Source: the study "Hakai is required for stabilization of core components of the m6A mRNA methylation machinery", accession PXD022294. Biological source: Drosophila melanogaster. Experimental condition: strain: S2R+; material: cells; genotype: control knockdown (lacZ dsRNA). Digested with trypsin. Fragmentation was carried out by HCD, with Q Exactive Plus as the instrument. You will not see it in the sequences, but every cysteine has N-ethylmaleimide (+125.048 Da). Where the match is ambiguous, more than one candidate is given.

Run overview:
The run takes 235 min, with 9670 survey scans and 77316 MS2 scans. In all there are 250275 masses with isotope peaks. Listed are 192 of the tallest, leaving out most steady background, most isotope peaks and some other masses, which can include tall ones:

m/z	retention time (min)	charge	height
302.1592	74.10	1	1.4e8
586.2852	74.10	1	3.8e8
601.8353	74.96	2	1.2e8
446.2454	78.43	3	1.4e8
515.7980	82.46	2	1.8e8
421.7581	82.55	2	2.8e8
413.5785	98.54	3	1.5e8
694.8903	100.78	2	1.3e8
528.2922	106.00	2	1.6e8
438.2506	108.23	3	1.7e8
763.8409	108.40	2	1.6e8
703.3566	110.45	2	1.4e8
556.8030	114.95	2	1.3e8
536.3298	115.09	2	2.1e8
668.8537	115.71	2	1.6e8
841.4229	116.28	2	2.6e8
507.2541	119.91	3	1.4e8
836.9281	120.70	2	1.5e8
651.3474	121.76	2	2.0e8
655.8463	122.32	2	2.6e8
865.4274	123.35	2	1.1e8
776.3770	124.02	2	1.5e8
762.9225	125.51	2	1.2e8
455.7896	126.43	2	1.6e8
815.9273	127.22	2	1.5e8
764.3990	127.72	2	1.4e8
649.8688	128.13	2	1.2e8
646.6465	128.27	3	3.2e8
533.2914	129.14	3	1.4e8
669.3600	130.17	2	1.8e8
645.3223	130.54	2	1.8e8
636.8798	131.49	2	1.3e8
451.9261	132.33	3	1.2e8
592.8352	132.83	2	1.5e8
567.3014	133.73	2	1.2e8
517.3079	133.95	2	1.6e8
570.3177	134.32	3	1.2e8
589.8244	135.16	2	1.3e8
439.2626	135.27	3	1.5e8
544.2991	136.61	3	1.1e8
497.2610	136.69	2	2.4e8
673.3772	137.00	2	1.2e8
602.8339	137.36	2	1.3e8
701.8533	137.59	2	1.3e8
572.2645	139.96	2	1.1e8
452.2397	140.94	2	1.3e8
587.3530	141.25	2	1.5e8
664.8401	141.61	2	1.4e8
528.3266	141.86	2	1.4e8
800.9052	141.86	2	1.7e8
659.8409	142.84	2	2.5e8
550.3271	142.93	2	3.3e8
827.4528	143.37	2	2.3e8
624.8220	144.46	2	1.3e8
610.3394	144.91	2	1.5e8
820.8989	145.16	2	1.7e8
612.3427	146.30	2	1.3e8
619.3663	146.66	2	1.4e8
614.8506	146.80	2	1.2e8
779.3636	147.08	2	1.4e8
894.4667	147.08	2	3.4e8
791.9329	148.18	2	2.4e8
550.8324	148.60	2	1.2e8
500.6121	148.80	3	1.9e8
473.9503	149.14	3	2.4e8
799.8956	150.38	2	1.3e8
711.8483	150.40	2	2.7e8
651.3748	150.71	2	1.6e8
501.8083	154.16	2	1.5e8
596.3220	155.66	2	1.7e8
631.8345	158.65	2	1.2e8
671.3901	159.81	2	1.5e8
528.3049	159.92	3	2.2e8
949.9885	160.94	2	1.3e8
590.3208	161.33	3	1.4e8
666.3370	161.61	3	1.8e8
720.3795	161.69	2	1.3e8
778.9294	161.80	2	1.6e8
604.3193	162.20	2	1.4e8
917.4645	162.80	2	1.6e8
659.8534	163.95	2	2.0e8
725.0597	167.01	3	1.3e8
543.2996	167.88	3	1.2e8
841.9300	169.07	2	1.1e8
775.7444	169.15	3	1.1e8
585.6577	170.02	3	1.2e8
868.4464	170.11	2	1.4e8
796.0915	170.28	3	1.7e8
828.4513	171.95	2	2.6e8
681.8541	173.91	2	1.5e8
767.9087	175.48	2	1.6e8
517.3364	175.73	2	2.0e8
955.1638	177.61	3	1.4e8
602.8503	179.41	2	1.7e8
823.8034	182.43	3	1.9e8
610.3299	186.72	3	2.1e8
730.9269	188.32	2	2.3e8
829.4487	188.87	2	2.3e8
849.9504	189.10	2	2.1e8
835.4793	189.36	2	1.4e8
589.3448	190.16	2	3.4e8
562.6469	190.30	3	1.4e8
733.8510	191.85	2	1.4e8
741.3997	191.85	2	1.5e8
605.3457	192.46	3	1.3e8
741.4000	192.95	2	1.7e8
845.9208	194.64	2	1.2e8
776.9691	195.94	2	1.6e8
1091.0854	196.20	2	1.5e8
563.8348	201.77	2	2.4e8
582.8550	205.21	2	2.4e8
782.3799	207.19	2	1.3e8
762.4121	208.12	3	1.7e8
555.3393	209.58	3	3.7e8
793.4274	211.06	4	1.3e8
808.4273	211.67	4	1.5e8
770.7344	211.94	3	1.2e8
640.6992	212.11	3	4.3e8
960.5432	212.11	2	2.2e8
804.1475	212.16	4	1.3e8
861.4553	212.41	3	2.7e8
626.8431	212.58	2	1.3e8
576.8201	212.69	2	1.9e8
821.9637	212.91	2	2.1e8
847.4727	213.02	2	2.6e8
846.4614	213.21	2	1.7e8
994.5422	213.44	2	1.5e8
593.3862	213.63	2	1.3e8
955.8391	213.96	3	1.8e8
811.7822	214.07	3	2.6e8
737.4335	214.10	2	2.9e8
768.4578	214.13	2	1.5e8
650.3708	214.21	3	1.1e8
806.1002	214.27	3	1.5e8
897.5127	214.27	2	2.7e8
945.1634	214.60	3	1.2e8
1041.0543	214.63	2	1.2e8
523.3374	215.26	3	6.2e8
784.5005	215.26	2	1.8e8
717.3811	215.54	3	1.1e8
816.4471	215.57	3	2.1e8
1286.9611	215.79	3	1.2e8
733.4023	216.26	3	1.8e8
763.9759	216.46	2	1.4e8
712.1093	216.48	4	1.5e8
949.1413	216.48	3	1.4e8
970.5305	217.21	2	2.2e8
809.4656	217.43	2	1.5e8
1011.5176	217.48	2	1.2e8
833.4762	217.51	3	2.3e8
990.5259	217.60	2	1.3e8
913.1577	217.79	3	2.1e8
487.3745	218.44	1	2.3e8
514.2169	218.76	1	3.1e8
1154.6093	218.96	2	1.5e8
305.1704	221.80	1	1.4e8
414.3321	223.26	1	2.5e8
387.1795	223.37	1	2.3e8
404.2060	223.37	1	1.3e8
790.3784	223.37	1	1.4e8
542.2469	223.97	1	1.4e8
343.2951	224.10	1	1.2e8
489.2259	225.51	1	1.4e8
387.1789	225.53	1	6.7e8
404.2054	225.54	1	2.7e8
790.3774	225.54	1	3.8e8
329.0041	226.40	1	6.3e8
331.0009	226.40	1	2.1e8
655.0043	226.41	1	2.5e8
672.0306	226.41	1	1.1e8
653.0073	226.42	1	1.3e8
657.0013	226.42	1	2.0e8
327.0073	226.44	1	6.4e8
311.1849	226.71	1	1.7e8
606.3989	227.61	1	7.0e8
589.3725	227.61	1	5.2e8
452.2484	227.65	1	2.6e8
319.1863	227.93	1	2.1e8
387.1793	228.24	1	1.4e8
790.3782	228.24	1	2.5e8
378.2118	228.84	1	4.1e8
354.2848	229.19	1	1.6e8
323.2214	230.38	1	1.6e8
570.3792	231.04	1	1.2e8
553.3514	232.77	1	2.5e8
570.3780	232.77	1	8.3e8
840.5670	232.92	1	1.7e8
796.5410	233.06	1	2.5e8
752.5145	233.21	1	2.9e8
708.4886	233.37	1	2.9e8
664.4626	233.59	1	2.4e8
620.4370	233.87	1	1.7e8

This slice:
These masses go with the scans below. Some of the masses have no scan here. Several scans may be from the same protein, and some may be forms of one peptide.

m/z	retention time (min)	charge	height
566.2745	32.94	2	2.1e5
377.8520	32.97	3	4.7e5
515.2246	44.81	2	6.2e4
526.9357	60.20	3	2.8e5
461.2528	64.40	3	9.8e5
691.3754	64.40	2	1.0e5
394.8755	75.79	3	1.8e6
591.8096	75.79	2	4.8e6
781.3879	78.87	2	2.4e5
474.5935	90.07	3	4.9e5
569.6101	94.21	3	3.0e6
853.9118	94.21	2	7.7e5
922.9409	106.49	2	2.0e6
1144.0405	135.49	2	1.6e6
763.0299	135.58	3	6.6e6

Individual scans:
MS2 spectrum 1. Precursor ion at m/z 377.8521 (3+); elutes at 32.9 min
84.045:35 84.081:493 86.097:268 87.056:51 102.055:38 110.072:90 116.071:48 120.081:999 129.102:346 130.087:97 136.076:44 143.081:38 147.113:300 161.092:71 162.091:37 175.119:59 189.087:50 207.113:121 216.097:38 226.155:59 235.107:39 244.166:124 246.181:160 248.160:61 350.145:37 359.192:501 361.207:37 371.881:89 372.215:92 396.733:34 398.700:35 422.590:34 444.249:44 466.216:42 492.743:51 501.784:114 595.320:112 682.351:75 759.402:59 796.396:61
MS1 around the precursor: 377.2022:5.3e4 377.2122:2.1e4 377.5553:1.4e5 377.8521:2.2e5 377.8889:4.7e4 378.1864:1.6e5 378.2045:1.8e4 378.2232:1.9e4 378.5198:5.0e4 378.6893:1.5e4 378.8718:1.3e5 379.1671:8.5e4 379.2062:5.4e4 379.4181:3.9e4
Top candidate: FSTNSPHDVK [firm, 99%]
Source protein: Kismet, isoform C (kis, B7Z002)
Explained peaks: 84.081 Imm-K-NH3 | 87.056 Imm-N | 110.072 Imm-H | 120.081 Imm-F | 129.102 y(1)-H2O | 130.087 y(1)-NH3 | 147.113 y(1) | 161.092 int(ST-CO) | 189.087 int(ST) | 207.113 a(2) | 216.097 int(TN) | 235.107 b(2) | 246.181 y(2) | 350.145 int(PHD) | 361.207 y(3) | 398.700 y(7)^2+ | 492.743 y(9)^2+ | 595.320 y(5) | 682.351 y(6) | 796.396 y(7)

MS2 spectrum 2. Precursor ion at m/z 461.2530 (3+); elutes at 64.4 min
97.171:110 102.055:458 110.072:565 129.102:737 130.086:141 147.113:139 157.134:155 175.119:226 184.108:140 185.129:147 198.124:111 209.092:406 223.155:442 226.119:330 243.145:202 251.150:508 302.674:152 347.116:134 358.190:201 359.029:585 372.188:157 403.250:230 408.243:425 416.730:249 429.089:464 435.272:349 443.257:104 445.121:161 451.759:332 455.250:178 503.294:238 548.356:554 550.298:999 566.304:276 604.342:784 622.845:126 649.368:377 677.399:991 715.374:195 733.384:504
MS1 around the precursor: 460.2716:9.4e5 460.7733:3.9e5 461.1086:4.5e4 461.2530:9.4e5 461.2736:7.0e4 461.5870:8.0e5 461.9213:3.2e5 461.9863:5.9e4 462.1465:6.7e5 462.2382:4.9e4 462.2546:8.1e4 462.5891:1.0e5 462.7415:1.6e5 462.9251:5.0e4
Top candidate: HIAIDVETERAK [firm, 99%]
Source protein: Kismet, isoform C (kis, B7Z002)
Explained peaks: 102.055 Imm-E | 110.072 Imm-H | 129.102 y(1)-H2O | 130.086 y(1)-NH3 | 147.113 y(1) | 157.134 int(IA-CO) | 185.129 int(IA) | 223.155 a(2) | 243.145 y(4)-H2O^2+ | 251.150 b(2) | 302.674 y(5)^2+ | 358.190 y(6)-H2O^2+ | 416.730 y(7)^2+ | 435.272 b(4) | 455.250 precursor-H2O^3+ | 503.294 y(4) | 550.298 b(5) | 566.304 y(10)^2+ | 604.342 y(5) | 622.845 y(11)^2+ | 649.368 b(6) | 715.374 y(6)-H2O | 733.384 y(6)

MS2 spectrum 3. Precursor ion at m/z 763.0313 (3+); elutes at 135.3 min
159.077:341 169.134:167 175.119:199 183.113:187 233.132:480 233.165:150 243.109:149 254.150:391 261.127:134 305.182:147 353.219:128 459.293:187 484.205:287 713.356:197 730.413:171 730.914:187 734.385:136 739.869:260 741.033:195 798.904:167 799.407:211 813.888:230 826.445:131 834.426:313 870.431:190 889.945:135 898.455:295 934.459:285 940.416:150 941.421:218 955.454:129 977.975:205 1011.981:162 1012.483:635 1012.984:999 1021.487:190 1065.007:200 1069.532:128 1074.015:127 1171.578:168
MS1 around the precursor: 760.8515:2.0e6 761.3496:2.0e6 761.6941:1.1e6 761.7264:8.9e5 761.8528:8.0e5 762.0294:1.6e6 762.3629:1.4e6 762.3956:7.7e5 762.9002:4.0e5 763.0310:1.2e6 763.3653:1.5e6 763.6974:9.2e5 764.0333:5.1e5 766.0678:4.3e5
Top candidate: SASSSGAIDLSEVQDFSM(+15.99)PSKK [good, 90%]
Source protein: Kismet, isoform C (kis, B7Z002)
Explained peaks: 159.077 b(2) | 459.293 y(4) | 813.888 y(14)^2+ | 870.431 y(15)^2+ | 934.459 y(17)^2+ | 955.454 y(8) | 977.975 y(18)^2+ | 1012.483 y(19)-H2O^2+ | 1012.984 y(19)-NH3^2+ | 1021.487 y(19)^2+ | 1065.007 y(20)^2+

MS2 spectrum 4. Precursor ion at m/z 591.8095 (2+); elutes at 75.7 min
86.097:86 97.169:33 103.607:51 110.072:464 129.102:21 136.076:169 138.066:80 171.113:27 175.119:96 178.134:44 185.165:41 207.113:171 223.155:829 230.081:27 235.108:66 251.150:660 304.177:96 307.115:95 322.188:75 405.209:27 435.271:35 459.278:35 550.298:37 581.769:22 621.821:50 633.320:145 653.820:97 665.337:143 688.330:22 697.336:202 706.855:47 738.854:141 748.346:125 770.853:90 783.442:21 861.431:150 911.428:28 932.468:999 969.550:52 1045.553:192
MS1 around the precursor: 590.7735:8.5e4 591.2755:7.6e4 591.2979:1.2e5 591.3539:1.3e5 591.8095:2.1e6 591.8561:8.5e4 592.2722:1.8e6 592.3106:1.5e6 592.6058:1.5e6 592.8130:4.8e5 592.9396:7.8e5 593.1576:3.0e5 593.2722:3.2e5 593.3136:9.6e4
Compared with scan 2, this peptide measures about 199.13 Da lighter. The peaks in common include scan 2's b(2), b(4) and b(5). Moved by the same mass: that scan's y(5) to 405.209 (y(3) here).
Top candidate: HIAIDVETER [firm, 99%]
Source protein: Kismet, isoform C (kis, B7Z002)
Explained peaks: 86.097 Imm-L/I | 110.072 Imm-H | 175.119 y(1) | 223.155 a(2) | 251.150 b(2) | 304.177 b(3)-H2O | 322.188 b(3) | 405.209 y(3) | 435.271 b(4) | 550.298 b(5) | 633.320 y(5) | 748.346 y(6) | 861.431 y(7) | 932.468 y(8) | 1045.553 y(9)

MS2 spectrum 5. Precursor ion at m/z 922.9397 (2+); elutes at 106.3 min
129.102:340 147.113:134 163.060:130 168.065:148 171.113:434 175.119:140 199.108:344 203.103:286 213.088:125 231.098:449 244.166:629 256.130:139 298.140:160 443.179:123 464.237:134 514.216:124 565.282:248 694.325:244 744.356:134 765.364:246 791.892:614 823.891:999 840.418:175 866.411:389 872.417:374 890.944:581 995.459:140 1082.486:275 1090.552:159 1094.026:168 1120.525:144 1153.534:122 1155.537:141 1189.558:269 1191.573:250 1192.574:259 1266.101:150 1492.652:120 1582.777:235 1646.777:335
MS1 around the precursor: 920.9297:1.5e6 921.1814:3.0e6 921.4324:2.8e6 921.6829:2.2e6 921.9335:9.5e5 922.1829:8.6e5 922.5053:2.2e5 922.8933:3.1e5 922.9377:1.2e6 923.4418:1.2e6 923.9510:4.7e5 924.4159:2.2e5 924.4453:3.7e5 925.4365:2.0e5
Top candidate: TPPPSM(+15.99)GAPM(+15.99)DLSSSLPK [good, 90%]
Source protein: Kismet, isoform C (kis, B7Z002)
Explained peaks: 129.102 y(1)-H2O | 147.113 y(1) | 171.113 a(2) | 199.108 b(2) | 244.166 y(2) | 791.892 y(16)-CH4SO^2+ | 823.891 y(16)^2+ | 840.418 y(17)-CH4SO^2+ | 872.417 y(17)^2+ | 890.944 precursor-CH4SO^2+ | 1090.552 y(10) | 1582.777 y(16)-CH4SO | 1646.777 y(16)

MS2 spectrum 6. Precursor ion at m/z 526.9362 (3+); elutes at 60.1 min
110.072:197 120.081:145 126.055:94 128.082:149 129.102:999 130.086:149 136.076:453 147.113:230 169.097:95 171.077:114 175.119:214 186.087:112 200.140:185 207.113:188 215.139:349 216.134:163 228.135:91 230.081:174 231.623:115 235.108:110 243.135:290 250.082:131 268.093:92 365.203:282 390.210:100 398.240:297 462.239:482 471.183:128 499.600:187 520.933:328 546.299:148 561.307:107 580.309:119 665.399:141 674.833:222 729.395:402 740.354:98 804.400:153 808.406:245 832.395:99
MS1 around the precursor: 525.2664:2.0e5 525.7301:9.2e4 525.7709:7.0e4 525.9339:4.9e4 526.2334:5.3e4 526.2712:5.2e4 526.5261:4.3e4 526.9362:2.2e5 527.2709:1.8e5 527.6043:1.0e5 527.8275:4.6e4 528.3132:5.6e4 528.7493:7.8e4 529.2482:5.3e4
Top candidate: QSSGQFSKPAVPAM(+15.99)K [good, 90%]
Source protein: Kismet, isoform C (kis, B7Z002)
Explained peaks: 120.081 Imm-F | 129.102 y(1)-H2O | 130.086 y(1)-NH3 | 147.113 y(1) | 231.623 y(4)^2+ | 365.203 y(7)^2+ | 398.240 y(4)-CH4SO | 462.239 y(4) | 471.183 b(5)-NH3 | 520.933 precursor-H2O^3+ | 546.299 y(10)^2+ | 561.307 y(5) | 665.399 y(7)-CH4SO | 729.395 y(7) | 832.395 b(8)-H2O

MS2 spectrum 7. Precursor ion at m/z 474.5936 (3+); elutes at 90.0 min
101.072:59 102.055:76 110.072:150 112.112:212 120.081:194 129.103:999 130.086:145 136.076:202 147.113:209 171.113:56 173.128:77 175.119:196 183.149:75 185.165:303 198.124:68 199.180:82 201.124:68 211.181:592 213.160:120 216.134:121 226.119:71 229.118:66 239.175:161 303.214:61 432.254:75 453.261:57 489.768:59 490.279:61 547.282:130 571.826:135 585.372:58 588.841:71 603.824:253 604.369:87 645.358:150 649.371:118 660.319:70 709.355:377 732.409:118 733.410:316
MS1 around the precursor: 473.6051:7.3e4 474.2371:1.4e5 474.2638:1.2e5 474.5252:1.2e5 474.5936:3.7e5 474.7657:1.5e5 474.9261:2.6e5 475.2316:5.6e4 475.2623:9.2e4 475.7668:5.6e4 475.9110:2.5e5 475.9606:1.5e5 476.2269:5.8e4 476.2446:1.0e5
Top candidate: SKLDDTLNKLM(+15.99)K [firm, 99%]
Source protein: Kismet, isoform C (kis, B7Z002)
Explained peaks: 129.103 y(1)-H2O | 130.086 y(1)-NH3 | 147.113 y(1) | 198.124 b(2)-H2O | 216.134 b(2) | 432.254 y(7)^2+ | 453.261 precursor-CH4SO^3+ | 489.768 y(8)^2+ | 547.282 y(9)^2+ | 571.826 y(10)-CH4SO^2+ | 585.372 y(5)-CH4SO | 603.824 y(10)^2+ | 649.371 y(5) | 660.319 b(6)

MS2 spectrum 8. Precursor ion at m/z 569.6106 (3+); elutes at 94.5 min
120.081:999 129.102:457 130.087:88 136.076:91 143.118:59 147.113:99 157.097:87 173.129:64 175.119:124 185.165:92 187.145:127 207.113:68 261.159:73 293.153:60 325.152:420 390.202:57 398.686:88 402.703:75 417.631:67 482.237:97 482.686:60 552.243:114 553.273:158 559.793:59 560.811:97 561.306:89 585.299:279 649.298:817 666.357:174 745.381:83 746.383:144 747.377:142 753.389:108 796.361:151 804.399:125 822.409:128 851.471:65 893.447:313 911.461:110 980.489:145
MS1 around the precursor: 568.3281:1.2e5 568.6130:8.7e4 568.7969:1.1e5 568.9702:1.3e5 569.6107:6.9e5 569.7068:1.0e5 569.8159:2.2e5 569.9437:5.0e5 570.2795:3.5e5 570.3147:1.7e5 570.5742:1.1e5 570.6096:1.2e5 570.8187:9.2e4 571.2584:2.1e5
Top candidate: SSVHAALSSAFPSM(+15.99)GNK [firm, 99%]
Source protein: Kismet, isoform C (kis, B7Z002)
Explained peaks: 120.081 Imm-F | 129.102 y(1)-H2O | 130.087 y(1)-NH3 | 147.113 y(1) | 261.159 y(2) | 293.153 y(6)-CH4SO^2+ | 325.152 y(6)^2+ | 398.686 y(7)^2+ | 482.237 b(5) | 552.243 y(5) | 553.273 b(6) | 585.299 y(6)-CH4SO | 649.298 y(6) | 666.357 b(7) | 753.389 b(8) | 796.361 y(7) | 822.409 b(9)-H2O | 893.447 b(10)-H2O | 911.461 b(10)

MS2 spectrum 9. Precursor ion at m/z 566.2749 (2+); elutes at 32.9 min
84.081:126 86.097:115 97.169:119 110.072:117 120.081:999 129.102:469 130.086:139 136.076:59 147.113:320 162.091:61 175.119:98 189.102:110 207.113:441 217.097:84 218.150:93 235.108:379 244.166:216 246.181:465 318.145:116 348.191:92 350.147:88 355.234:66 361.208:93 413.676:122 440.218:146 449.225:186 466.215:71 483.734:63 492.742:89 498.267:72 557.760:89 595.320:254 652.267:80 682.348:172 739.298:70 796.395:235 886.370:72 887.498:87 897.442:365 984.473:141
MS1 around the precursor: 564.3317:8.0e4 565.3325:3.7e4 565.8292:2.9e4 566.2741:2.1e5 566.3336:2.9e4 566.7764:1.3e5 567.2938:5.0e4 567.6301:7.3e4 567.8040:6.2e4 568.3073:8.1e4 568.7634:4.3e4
The same neutral mass as scan 1, in a different charge state and at about the same time. The peaks in common include that scan's b(2), y(1), y(2), y(3), y(5), y(6), y(7) and y(9)^2+.
Top candidate: FSTNSPHDVK [firm, 99%]
Source protein: Kismet, isoform C (kis, B7Z002)
Explained peaks: 84.081 Imm-K-NH3 | 110.072 Imm-H | 120.081 Imm-F | 129.102 y(1)-H2O | 130.086 y(1)-NH3 | 147.113 y(1) | 207.113 a(2) | 217.097 b(2)-H2O | 235.108 b(2) | 246.181 y(2) | 318.145 b(3)-H2O | 350.147 int(PHD) | 361.208 y(3) | 440.218 y(8)-H2O^2+ | 449.225 y(8)^2+ | 483.734 y(9)-H2O^2+ | 492.742 y(9)^2+ | 498.267 y(4) | 557.760 precursor-NH3^2+ | 595.320 y(5) | 682.348 y(6) | 796.395 y(7) | 886.370 b(8) | 897.442 y(8) | 984.473 y(9)

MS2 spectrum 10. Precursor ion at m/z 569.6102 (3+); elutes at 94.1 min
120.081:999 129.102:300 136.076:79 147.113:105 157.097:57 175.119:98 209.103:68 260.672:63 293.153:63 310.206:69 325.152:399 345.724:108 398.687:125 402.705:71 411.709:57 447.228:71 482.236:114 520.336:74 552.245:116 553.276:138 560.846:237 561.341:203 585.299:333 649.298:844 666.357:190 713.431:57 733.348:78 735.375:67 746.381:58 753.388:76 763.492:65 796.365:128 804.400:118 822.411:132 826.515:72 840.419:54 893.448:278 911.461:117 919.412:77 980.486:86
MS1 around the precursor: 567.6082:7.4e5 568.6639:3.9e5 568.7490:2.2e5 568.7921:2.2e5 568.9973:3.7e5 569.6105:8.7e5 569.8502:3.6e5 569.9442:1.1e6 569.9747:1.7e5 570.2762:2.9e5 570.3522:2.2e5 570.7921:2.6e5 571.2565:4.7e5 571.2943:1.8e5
Same precursor as scan 8 and at about the same time. Recurring here: scan 8's b(8), b(10), y(1), y(5), y(6), y(6)^2+, y(7) and y(7)^2+.
Top candidate: SSVHAALSSAFPSM(+15.99)GNK [firm, 99%]
Source protein: Kismet, isoform C (kis, B7Z002)
Explained peaks: 120.081 Imm-F | 129.102 y(1)-H2O | 147.113 y(1) | 209.103 int(HA) | 293.153 y(6)-CH4SO^2+ | 325.152 y(6)^2+ | 398.687 y(7)^2+ | 411.709 b(9)-H2O^2+ | 447.228 b(10)-H2O^2+ | 482.236 b(5) | 552.245 y(5) | 553.276 b(6) | 585.299 y(6)-CH4SO | 649.298 y(6) | 666.357 b(7) | 735.375 b(8)-H2O | 753.388 b(8) | 796.365 y(7) | 822.411 b(9)-H2O | 840.419 b(9) | 893.448 b(10)-H2O | 911.461 b(10)

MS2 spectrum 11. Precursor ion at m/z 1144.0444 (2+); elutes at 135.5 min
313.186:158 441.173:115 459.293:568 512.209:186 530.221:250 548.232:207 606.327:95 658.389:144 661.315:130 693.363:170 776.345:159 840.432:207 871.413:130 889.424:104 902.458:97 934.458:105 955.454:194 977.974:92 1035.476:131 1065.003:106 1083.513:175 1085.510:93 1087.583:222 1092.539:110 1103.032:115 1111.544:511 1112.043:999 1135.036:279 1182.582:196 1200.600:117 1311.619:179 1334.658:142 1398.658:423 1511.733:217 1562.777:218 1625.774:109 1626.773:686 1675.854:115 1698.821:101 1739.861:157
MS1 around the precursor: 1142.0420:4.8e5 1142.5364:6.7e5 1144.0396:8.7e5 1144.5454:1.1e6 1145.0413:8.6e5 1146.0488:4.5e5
The same neutral mass as scan 3, in a different charge state and at about the same time. The peaks in common include that scan's y(4), y(8), y(17)^2+, y(18)^2+ and y(20)^2+.
Top candidate: SASSSGAIDLSEVQDFSM(+15.99)PSKK [firm, 99%]
Source protein: Kismet, isoform C (kis, B7Z002)
Explained peaks: 313.186 int(PSK) | 459.293 y(4) | 530.221 b(7)-H2O | 548.232 b(7) | 606.327 y(5) | 661.315 b(8) | 693.363 y(6) | 776.345 b(9) | 840.432 y(7) | 871.413 b(10)-H2O | 889.424 b(10) | 902.458 y(17)-CH4SO^2+ | 934.458 y(17)^2+ | 955.454 y(8) | 977.974 y(18)^2+ | 1065.003 y(20)^2+ | 1083.513 y(9) | 1112.043 precursor-CH4SO^2+ | 1135.036 precursor-H2O^2+ | 1182.582 y(10) | 1311.619 y(11) | 1334.658 y(12)-CH4SO | 1398.658 y(12) | 1511.733 y(13) | 1562.777 y(14)-CH4SO | 1626.773 y(14) | 1675.854 y(15)-CH4SO | 1739.861 y(15)

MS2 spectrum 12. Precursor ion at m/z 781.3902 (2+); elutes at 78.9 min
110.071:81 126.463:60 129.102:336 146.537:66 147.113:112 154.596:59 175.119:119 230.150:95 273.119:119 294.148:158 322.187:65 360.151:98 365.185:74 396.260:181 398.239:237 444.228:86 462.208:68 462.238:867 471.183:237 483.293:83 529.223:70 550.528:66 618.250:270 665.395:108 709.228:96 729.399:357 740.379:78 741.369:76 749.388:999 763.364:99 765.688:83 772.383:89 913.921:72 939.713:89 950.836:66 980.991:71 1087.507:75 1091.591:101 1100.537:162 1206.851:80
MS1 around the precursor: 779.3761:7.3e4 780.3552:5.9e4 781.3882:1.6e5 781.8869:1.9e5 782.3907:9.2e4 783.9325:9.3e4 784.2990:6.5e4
Compared with scan 6, the neutral mass is about 17.02 Da lighter. Recurring here: scan 6's y(1), y(4) and y(7).
Top candidate: (-17.03)-QSSGQFSKPAVPAM(+15.99)K [firm, 99%]
Source protein: Kismet, isoform C (kis, B7Z002)
Explained peaks: 129.102 y(1)-H2O | 147.113 y(1) | 230.150 y(2)-CH4SO | 273.119 int(SGQ) | 294.148 y(2) | 360.151 int(SSGQ) | 365.185 y(3) | 396.260 int(KPAV) | 398.239 y(4)-CH4SO | 444.228 y(4)-H2O | 462.238 y(4) | 471.183 b(5) | 618.250 b(6) | 665.395 y(7)-CH4SO | 729.399 y(7) | 749.388 precursor-CH4SO^2+ | 772.383 precursor-H2O^2+ | 1091.591 y(10) | 1100.537 b(11)

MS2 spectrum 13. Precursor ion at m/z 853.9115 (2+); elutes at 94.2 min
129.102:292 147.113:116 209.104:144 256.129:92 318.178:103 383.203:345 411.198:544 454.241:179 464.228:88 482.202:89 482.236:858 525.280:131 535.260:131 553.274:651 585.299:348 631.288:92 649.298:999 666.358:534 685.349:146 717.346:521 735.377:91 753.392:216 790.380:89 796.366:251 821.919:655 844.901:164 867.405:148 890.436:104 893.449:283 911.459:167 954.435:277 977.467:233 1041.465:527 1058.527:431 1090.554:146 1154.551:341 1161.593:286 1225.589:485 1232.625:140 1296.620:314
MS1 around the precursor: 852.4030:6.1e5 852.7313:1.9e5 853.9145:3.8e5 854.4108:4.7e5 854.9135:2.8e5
Same neutral mass as scan 10, in a different charge state and at about the same time. Shared peaks include scan 10's b(5), b(6), b(7), b(8), b(10), y(1), y(6) and y(7).
Top candidate: SSVHAALSSAFPSM(+15.99)GNK [firm, 99%]
Source protein: Kismet, isoform C (kis, B7Z002)
Explained peaks: 129.102 y(1)-H2O | 147.113 y(1) | 209.104 int(HA) | 256.129 b(3)-H2O | 318.178 y(3) | 383.203 a(4) | 411.198 b(4) | 454.241 a(5) | 464.228 b(5)-H2O | 482.236 b(5) | 525.280 a(6) | 535.260 b(6)-H2O | 553.274 b(6) | 585.299 y(6)-CH4SO | 631.288 y(6)-H2O | 649.298 y(6) | 666.358 b(7) | 685.349 y(14)-CH4SO^2+ | 717.346 y(14)^2+ | 735.377 b(8)-H2O | 753.392 b(8) | 796.366 y(7) | 821.919 precursor-CH4SO^2+ | 844.901 precursor-H2O^2+ | 867.405 y(8) | 890.436 y(9)-CH4SO | 893.449 b(10)-H2O | 911.459 b(10) | 954.435 y(9) | 977.467 y(10)-CH4SO | 1041.465 y(10) | 1058.527 b(11) | 1090.554 y(11)-CH4SO | 1154.551 y(11) | 1161.593 y(12)-CH4SO | 1225.589 y(12) | 1232.625 y(13)-CH4SO | 1296.620 y(13)

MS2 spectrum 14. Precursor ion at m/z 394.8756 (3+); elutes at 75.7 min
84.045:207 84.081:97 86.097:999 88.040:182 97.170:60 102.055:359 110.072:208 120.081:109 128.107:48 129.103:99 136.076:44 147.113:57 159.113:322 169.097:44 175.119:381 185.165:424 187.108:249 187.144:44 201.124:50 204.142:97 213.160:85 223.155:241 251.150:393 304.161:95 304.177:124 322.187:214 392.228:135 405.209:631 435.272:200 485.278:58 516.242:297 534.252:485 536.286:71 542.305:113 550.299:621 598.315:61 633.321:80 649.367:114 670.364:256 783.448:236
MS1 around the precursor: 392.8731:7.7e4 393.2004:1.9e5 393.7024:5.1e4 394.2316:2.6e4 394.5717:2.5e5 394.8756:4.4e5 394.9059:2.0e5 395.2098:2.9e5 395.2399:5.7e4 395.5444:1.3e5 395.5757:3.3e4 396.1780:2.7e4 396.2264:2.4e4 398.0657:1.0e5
Same neutral mass as scan 4, in a different charge state and at about the same time. Recurring here: that scan's b(2), b(3), b(4), b(5), y(1), y(3) and y(5).
Top candidate: HIAIDVETER [firm, 99%]
Source protein: Kismet, isoform C (kis, B7Z002)
Explained peaks: 84.045 Imm-E-H2O | 86.097 Imm-L/I | 88.040 Imm-D | 102.055 Imm-E | 110.072 Imm-H | 175.119 y(1) | 223.155 a(2) | 251.150 b(2) | 304.161 y(2) | 304.177 b(3)-H2O | 322.187 b(3) | 405.209 y(3) | 435.272 b(4) | 516.242 y(4)-H2O | 534.252 y(4) | 550.299 b(5) | 633.321 y(5) | 649.367 b(6)

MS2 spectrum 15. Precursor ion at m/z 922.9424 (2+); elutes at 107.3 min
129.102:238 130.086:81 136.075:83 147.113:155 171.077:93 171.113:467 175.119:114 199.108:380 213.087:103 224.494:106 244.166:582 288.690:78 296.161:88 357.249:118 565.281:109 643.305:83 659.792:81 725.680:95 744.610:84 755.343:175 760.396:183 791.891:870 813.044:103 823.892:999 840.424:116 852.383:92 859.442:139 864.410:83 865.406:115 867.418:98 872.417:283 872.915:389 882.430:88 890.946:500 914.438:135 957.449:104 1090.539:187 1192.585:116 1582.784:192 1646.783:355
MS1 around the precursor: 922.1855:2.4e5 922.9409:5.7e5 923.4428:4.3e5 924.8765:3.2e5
Same precursor as scan 5. The peaks in common include that scan's b(2), y(1), y(2), y(10), y(16), y(16)^2+ and y(17)^2+.
Top candidate: TPPPSM(+15.99)GAPM(+15.99)DLSSSLPK [good, 90%]
Source protein: Kismet, isoform C (kis, B7Z002)
Explained peaks: 129.102 y(1)-H2O | 130.086 y(1)-NH3 | 147.113 y(1) | 171.113 a(2) | 199.108 b(2) | 244.166 y(2) | 296.161 b(3) | 357.249 y(3) | 755.343 b(8) | 791.891 y(16)-CH4SO^2+ | 823.892 y(16)^2+ | 840.424 y(17)-CH4SO^2+ | 852.383 b(9) | 872.417 y(17)^2+ | 872.915 y(17)^2+ isotope | 890.946 precursor-CH4SO^2+ | 914.438 precursor-NH3^2+ | 1090.539 y(10) | 1582.784 y(16)-CH4SO | 1646.783 y(16)

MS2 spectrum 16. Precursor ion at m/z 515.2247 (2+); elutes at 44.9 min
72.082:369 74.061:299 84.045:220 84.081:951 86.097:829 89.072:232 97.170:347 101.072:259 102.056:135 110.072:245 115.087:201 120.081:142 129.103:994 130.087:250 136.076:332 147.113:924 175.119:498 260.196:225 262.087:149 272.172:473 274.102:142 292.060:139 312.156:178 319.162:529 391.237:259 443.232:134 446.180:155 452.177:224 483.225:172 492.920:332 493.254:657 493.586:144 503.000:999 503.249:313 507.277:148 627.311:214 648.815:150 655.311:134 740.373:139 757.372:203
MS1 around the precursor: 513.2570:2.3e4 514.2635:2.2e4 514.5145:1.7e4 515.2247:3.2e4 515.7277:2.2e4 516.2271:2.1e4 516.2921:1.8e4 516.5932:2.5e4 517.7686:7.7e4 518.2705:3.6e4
Top candidate: M(+15.99)NM(+15.99)TEMLK [tentative, 60%]
Source protein: Kismet, isoform C (kis, B7Z002), if the peptide is right
Explained peaks: 74.061 Imm-T | 84.045 Imm-E-H2O | 84.081 Imm-K-NH3 | 86.097 Imm-L/I | 102.056 Imm-E | 129.103 y(1)-H2O | 130.087 y(1)-NH3 | 147.113 y(1) | 260.196 y(2) | 262.087 b(2) | 391.237 y(3) | 483.225 precursor-CH4SO^2+ | 503.249 y(4)-NH3

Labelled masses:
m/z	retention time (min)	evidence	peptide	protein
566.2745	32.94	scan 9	FSTNSPHDVK	kis
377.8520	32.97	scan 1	FSTNSPHDVK	kis
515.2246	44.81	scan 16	M(+15.99)NM(+15.99)TEMLK (uncertain)	kis, if the peptide is right
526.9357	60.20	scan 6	QSSGQFSKPAVPAM(+15.99)K	kis
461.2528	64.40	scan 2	HIAIDVETERAK	kis
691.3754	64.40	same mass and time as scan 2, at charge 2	HIAIDVETERAK	kis
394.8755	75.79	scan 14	HIAIDVETER	kis
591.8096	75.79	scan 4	HIAIDVETER	kis
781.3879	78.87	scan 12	(-17.03)-QSSGQFSKPAVPAM(+15.99)K	kis
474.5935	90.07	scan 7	SKLDDTLNKLM(+15.99)K	kis
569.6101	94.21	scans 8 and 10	SSVHAALSSAFPSM(+15.99)GNK	kis
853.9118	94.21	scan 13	SSVHAALSSAFPSM(+15.99)GNK	kis
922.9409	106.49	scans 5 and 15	TPPPSM(+15.99)GAPM(+15.99)DLSSSLPK	kis
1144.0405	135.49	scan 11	SASSSGAIDLSEVQDFSM(+15.99)PSKK	kis
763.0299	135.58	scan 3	SASSSGAIDLSEVQDFSM(+15.99)PSKK	kis

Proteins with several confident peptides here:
- Scans 1, 2, 3, 4, 5, 6, 7, 8, 9, 10, 11, 12, 13, 14 and 15: 8 peptides of Kismet, isoform C (kis, B7Z002). These scans cover residues 4143-4154, 4211-4243, 4252-4302 and 4481-4490 of its 5517 residues. Scan 16 may belong here too.